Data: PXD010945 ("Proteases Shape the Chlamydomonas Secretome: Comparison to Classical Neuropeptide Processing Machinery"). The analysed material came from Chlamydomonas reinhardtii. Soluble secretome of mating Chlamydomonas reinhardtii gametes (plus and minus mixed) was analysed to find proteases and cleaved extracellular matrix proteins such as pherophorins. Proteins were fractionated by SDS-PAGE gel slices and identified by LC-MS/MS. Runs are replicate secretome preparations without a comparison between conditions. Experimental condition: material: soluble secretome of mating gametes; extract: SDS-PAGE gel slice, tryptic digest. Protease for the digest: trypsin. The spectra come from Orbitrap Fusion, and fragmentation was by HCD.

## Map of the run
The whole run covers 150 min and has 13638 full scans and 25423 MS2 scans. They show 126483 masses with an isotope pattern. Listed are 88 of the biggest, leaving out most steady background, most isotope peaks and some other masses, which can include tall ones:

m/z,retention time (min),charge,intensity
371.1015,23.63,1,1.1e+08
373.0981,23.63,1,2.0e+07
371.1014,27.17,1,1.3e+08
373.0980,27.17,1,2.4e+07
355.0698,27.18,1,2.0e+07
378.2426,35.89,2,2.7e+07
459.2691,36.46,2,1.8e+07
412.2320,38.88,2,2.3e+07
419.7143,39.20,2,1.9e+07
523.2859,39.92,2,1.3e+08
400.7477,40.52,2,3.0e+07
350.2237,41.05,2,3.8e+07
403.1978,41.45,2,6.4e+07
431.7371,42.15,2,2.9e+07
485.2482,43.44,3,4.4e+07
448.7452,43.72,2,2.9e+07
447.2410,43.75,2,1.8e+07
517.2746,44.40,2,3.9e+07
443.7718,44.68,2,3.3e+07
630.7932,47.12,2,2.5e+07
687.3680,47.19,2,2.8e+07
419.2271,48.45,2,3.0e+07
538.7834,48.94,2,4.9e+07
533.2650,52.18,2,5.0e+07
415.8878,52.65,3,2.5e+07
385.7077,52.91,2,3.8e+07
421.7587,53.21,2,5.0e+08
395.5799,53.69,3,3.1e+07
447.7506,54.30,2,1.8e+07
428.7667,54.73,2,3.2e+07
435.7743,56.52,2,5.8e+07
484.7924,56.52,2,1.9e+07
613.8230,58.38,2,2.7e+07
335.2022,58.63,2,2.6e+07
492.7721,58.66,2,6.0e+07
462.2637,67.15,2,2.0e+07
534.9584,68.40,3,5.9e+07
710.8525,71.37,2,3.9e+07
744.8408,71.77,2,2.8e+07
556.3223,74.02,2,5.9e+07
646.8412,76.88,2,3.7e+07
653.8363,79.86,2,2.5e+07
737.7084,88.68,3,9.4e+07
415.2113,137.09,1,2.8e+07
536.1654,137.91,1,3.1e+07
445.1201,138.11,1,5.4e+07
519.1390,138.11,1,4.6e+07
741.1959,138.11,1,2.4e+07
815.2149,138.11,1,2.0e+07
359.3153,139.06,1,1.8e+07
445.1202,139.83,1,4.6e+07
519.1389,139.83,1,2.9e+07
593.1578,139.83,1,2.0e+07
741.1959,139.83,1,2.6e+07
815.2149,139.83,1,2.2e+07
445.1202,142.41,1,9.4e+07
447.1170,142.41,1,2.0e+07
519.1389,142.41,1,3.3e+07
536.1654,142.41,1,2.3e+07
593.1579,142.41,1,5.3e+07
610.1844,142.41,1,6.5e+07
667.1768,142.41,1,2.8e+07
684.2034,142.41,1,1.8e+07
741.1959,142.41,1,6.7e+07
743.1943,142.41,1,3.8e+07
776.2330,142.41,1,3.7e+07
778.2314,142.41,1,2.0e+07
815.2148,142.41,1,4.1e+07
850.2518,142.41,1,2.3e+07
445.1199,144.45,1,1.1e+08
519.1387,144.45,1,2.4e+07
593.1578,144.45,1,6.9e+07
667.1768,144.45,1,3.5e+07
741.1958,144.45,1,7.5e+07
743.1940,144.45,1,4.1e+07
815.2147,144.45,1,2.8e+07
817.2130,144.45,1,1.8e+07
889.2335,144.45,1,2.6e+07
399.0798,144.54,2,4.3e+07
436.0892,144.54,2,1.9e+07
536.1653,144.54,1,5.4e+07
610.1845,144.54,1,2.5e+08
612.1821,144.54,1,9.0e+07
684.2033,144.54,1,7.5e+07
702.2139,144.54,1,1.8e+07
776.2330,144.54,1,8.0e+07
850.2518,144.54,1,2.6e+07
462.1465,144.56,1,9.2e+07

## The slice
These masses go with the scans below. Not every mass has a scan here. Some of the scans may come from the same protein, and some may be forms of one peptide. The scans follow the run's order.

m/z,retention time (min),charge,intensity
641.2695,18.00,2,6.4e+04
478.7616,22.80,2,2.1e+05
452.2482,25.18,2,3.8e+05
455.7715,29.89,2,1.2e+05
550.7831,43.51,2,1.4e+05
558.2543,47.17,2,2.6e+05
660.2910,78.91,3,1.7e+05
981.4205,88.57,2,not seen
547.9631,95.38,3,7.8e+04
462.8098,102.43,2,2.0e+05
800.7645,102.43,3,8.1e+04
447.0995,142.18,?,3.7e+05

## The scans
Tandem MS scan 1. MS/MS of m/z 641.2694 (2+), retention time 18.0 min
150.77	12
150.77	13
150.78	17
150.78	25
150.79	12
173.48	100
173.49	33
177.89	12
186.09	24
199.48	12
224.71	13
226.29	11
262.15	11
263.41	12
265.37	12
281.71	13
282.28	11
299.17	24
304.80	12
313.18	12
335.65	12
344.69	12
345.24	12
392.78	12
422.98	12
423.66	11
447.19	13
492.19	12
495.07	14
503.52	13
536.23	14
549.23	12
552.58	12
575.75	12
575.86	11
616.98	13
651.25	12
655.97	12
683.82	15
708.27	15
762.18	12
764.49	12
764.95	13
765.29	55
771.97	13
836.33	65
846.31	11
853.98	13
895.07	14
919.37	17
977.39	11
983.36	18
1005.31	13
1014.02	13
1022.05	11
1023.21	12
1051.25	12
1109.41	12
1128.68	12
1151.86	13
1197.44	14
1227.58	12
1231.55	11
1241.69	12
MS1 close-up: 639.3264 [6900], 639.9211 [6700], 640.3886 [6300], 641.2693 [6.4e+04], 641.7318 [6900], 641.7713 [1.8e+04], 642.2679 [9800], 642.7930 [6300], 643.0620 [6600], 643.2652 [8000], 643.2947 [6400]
Ions assigned: b2 (186.09) | y2 (262.15) | b3 (299.17) | y9²⁺ (492.19) | y4 (536.23) | y5 (651.25) | y6 (708.27) | y7 (765.29) | y8 (836.33) | y9-CH4SO (919.37) | y9 (983.36)
What it could be:
  ANLM(ox)AGGDNC(cam)SR [confident]

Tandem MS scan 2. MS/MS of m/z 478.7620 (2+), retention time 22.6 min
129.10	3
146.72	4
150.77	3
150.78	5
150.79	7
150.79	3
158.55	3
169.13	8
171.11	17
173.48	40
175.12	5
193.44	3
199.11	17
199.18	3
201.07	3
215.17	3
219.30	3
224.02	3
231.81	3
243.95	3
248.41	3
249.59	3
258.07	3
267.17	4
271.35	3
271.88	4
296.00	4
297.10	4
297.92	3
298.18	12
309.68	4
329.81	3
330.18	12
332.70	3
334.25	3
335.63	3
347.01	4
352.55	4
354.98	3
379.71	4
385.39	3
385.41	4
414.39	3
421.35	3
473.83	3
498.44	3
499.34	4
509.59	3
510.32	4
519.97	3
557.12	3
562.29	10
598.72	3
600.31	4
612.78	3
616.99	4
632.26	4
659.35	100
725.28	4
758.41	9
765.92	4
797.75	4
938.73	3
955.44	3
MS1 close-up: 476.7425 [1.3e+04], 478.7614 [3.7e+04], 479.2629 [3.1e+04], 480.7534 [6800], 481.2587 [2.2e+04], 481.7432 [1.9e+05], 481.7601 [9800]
Ions assigned: a2 (171.11) | y1 (175.12) | b2 (199.11) | b3 (298.18) | y6²⁺ (330.18) | y7²⁺ (379.71) | y5 (562.29) | y6 (659.35) | y7 (758.41)
What it could be:
  TPVPTGTQR [fairly confident]

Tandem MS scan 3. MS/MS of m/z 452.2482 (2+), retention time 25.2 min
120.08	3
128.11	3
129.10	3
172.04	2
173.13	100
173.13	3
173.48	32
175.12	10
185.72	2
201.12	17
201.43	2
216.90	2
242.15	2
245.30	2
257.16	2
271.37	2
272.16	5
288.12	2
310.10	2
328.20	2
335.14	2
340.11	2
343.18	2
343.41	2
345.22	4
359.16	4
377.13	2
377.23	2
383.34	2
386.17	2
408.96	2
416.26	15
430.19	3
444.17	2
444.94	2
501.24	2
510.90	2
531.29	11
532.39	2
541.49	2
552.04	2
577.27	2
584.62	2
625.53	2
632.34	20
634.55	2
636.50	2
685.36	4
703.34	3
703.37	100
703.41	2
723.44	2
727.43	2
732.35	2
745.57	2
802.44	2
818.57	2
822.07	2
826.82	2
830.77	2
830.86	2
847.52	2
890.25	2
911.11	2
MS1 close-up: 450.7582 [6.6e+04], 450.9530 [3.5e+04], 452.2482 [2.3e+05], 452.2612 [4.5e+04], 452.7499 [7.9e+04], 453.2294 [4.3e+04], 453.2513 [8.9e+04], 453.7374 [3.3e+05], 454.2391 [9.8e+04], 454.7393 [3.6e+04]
Ions assigned: a2 (173.13) | y1 (175.12) | b2 (201.12) | internal AAV (242.15) | y2-NH3 (257.16) | b3 (272.16) | internal ATD (288.12) | y3-NH3 (328.20) | y7-H2O²⁺ (343.18) | y3 (345.22) | internal ATDA (359.16) | y4 (416.26) | y5 (531.29) | y6 (632.34) | y7-H2O (685.36) | y7 (703.37) | y8 (802.44)
What it could be:
  TVATDAAVR [confident]

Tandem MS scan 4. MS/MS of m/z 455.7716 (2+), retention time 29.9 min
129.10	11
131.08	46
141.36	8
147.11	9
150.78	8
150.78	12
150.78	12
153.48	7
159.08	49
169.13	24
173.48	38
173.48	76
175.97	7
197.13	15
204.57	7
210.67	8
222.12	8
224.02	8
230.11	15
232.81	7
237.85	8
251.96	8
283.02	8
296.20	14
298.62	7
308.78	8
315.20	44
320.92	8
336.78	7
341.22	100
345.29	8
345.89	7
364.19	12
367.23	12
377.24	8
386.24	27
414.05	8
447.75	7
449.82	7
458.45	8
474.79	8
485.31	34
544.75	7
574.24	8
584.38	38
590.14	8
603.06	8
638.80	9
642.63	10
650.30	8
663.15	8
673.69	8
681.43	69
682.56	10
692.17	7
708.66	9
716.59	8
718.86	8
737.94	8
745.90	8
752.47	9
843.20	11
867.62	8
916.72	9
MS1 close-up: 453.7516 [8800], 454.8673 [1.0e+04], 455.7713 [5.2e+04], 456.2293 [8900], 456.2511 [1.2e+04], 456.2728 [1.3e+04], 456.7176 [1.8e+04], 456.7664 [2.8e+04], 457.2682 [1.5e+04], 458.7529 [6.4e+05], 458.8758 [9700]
Ions assigned: y1-H2O (129.10) | a2 (131.08) | y1 (147.11) | b2 (159.08) | internal PV-CO (169.13) | internal PV (197.13) | b3 (230.11) | internal PVV (296.20) | y3 (315.20) | y7²⁺ (341.22) | internal APVV (367.23) | y4 (386.24) | y5 (485.31) | y6 (584.38) | y7 (681.43) | y8 (752.47)
What it could be:
  SAAPVVAPAK [confident]

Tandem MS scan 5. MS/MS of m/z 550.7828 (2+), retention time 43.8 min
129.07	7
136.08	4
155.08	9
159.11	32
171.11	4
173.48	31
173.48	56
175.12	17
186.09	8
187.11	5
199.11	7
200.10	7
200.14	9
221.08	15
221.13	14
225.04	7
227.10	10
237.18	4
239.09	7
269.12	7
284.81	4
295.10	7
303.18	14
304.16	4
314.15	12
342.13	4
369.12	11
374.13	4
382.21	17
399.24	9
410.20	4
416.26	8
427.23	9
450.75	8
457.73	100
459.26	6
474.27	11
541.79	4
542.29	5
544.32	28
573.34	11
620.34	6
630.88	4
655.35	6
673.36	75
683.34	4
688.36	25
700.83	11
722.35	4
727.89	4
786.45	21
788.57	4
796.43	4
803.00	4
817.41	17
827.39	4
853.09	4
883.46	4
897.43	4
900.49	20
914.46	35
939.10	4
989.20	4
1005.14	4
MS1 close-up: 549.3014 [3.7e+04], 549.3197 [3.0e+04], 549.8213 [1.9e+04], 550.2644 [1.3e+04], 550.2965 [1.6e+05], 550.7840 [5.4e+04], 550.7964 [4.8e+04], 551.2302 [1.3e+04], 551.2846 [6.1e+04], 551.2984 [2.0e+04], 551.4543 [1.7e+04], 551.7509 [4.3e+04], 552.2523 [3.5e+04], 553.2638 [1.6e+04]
Ions assigned: a2 (159.11) | y1 (175.12) | b2 (187.11) | y2 (304.16) | internal PED (342.13) | y8²⁺ (457.73) | y4 (474.27) | y5 (573.34) | y6 (688.36) | y7 (817.41) | y8-NH3 (897.43) | y8 (914.46)
What it could be:
  SVPEDVAVER [confident]

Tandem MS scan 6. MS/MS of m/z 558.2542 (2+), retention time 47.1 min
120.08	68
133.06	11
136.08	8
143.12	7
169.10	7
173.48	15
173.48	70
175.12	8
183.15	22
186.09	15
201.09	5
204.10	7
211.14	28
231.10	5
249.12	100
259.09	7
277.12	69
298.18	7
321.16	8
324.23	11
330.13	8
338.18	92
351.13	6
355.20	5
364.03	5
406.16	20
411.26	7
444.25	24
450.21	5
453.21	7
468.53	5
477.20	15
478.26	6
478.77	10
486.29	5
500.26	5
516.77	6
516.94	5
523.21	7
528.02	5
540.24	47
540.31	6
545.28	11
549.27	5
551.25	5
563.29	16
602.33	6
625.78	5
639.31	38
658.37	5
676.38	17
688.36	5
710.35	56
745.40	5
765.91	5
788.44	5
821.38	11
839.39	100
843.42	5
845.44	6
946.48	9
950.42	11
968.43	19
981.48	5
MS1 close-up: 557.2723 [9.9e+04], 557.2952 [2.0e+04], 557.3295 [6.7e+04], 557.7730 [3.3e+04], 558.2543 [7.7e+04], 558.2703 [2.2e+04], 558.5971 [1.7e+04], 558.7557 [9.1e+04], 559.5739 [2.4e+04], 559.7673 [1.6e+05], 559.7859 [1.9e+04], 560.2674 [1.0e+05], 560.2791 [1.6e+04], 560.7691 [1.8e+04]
Ions assigned: Imm-F (120.08) | Imm-Y (136.08) | y1 (175.12) | internal EA (201.09) | internal EE-CO (231.10) | a2 (249.12) | internal EE (259.09) | b2 (277.12) | y2-NH3 (321.16) | internal EEA (330.13) | y2 (338.18) | b3 (406.16) | y3 (453.21) | b4 (477.20) | y4-NH3 (523.21) | y4 (540.24) | y5 (639.31) | y6 (710.35) | y7-H2O (821.38) | y7 (839.39) | y8-H2O (950.42) | y8 (968.43)
What it could be:
  FEEAVSDYR [confident]

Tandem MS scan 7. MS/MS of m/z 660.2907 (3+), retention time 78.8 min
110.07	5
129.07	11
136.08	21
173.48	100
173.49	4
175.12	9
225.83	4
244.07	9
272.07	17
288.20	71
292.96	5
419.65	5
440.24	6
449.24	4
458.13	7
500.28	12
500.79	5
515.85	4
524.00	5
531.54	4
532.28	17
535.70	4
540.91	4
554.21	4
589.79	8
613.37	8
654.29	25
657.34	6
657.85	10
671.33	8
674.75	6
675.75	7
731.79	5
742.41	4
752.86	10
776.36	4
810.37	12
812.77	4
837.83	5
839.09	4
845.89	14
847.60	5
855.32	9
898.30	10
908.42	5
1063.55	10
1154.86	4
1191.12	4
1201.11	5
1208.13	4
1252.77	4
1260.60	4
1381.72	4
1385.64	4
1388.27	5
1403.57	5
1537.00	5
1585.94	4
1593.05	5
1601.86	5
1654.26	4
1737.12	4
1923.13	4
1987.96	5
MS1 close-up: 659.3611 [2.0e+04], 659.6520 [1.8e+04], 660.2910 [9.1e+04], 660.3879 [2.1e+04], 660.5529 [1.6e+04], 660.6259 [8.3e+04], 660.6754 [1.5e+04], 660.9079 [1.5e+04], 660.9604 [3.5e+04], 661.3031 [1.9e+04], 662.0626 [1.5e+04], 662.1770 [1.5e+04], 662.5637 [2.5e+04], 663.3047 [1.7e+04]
Ions assigned: Imm-H (110.07) | Imm-Y (136.08) | y1 (175.12) | b2-NH3 (272.07) | y2 (288.20) | y7²⁺ (440.24) | b4-NH3 (458.13) | y4 (500.28) | y9²⁺ (532.28) | y10²⁺ (589.79) | y5 (613.37) | precursor-H2O³⁺ (654.29) | y11²⁺ (671.33) | b11-H2O²⁺ (674.75) | y6 (742.41) | y12²⁺ (752.86) | y13²⁺ (810.37) | y14²⁺ (845.89) | b7-H2O (898.30) | y9 (1063.55)
What it could be:
  QC(cam)ADYYDPSHEIPDLR [confident]

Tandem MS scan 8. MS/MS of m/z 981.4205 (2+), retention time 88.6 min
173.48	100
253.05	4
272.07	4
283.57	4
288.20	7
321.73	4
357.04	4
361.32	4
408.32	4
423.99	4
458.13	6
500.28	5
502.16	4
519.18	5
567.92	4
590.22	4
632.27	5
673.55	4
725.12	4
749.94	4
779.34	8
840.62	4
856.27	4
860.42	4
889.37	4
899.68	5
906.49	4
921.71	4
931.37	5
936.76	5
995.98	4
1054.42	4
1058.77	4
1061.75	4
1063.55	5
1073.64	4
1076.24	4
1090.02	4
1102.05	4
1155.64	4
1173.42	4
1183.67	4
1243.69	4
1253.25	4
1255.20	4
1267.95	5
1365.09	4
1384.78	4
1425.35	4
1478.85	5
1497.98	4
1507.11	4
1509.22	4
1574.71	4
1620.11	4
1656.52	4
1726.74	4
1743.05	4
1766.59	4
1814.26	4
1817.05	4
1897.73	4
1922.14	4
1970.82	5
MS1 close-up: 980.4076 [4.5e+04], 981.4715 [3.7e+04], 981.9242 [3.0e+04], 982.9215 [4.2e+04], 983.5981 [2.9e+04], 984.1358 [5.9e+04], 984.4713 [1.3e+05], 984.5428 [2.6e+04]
Against scan 7, this peptide measures about 17.02 Da lighter. Recurring here: scan 7's y2, y4 and y9.
Ions assigned: b2 (272.07) | y2 (288.20) | b4 (458.13) | y4 (500.28) | y9 (1063.55)
What it could be:
  (pyro)-QC(cam)ADYYDPSHEIPDLR [fairly confident]

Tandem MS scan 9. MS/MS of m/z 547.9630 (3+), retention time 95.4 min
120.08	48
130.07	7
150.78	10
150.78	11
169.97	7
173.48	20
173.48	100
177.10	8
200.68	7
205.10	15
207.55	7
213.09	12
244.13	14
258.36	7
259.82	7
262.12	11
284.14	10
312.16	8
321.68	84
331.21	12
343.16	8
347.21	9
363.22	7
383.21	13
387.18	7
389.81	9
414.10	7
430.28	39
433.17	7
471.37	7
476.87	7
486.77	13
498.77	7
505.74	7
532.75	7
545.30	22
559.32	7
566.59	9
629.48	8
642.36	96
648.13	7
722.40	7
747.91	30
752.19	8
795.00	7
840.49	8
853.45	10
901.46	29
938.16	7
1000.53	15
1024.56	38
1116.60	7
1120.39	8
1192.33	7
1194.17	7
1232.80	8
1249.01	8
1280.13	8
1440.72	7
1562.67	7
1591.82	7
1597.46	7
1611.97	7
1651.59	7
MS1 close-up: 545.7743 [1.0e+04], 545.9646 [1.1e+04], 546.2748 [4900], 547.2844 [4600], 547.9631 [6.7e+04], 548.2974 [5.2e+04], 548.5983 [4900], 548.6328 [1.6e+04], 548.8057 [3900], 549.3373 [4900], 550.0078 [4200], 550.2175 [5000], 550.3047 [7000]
Ions assigned: Imm-F (120.08) | a2 (177.10) | b2 (205.10) | internal PD (213.09) | internal DK (244.13) | b3 (262.12) | internal PW (284.14) | internal VPD (312.16) | y6²⁺ (321.68) | y3 (331.21) | internal GGLD (343.16) | internal PWV (383.21) | y4 (430.28) | y5 (545.30) | y6 (642.36) | y14²⁺ (747.91) | b8 (901.46) | b9 (1000.53) | y9 (1024.56)
What it could be:
  FGGLDKPWVPDVVGR [confident]

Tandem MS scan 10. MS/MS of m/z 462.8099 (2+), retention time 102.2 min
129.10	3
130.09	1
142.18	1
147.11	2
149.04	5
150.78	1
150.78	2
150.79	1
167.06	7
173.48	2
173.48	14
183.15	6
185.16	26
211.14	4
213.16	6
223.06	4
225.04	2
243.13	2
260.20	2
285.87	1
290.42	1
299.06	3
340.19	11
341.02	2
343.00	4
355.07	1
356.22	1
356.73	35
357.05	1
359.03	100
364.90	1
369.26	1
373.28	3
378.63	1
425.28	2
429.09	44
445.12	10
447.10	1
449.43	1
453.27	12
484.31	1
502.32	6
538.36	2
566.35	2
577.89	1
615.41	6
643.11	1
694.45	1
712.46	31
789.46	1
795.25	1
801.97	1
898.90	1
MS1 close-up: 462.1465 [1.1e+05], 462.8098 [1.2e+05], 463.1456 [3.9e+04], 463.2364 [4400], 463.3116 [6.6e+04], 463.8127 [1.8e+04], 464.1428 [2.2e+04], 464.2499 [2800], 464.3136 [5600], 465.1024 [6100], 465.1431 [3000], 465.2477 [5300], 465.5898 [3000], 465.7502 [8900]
Ions assigned: y1-H2O (129.10) | y1-NH3 (130.09) | y1 (147.11) | a2 (185.16) | b2 (213.16) | y2 (260.20) | internal PLE (340.19) | internal LEL (356.22) | y6²⁺ (356.73) | y3 (373.28) | internal PLEL (453.27) | y4-H2O (484.31) | y4 (502.32) | internal PLELL (566.35) | y5 (615.41) | y6-H2O (694.45) | y6 (712.46)
What it could be:
  LVPLELLK [confident]

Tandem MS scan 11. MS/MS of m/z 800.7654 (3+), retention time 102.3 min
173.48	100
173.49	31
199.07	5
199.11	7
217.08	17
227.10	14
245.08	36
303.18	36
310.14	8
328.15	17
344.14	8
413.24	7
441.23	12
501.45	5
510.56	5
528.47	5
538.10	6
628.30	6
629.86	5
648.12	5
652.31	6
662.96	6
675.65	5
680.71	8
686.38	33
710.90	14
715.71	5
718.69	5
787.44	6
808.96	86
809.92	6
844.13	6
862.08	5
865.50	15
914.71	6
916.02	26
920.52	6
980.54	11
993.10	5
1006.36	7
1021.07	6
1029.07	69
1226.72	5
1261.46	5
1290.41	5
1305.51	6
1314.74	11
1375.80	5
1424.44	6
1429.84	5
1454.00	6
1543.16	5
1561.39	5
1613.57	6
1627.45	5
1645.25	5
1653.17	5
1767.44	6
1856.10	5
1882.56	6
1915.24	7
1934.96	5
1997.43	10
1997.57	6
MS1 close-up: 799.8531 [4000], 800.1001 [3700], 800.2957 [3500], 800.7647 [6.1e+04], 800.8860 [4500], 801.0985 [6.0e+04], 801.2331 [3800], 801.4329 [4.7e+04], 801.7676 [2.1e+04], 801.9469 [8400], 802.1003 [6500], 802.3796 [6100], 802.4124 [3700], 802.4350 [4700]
Ions assigned: a2 (217.08) | b2 (245.08) | y2 (303.18) | internal PET-H2O (310.14) | internal PET (328.15) | b3 (344.14) | internal PETL (441.23) | y18³⁺ (686.38) | y12²⁺ (710.90) | y14²⁺ (808.96) | y15²⁺ (865.50) | y16²⁺ (916.02) | y17²⁺ (980.54) | y18²⁺ (1029.07)
What it could be:
  DEVPETLPVPVIRPELTPDQR [fairly confident]

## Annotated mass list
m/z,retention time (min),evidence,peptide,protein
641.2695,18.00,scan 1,ANLM(ox)AGGDNC(cam)SR,DUF7605 domain-containing protein (A0A2K3DNT0)
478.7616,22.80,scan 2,TPVPTGTQR,Sulfatase N-terminal domain-containing protein (A0A2K3DUP3)
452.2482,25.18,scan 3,TVATDAAVR,DUF7605 domain-containing protein (A0A2K3DNT0)
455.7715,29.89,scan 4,SAAPVVAPAK,DUF7605 domain-containing protein (A0A2K3DNT0)
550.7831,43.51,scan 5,SVPEDVAVER,Guanylate kinase 1 (A0A2K3DHS7)
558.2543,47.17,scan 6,FEEAVSDYR,Uncharacterized protein (A0A2K3D588)
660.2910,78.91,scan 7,QC(cam)ADYYDPSHEIPDLR,Sulfatase N-terminal domain-containing protein (A0A2K3DUP3)
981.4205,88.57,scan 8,(pyro)-QC(cam)ADYYDPSHEIPDLR,Sulfatase N-terminal domain-containing protein (A0A2K3DUP3)
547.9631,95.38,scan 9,FGGLDKPWVPDVVGR,Uncharacterized protein (A0A2K3D588)
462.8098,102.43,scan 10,LVPLELLK,Sulfatase N-terminal domain-containing protein (A0A2K3DUP3)
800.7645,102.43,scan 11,DEVPETLPVPVIRPELTPDQR,Uncharacterized protein (A0A2K3D588)
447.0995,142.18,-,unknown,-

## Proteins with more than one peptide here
- Scans 1, 3 and 4: 3 peptides of DUF7605 domain-containing protein (CHLRE_06g278087v5, A0A2K3DNT0). These scans cover residues 27-45 and 1387-1398 of its 1438 residues.
- Scans 2, 7, 8 and 10: 3 peptides of Sulfatase N-terminal domain-containing protein (CHLRE_04g226550v5, A0A2K3DUP3). These scans cover residues 641-649 and 707-730 of its 736 residues.
- Scans 6, 9 and 11: 3 peptides of Uncharacterized protein (CHLRE_12g537550v5, A0A2K3D588). These scans cover residues 96-116, 126-140 and 189-197 of its 338 residues.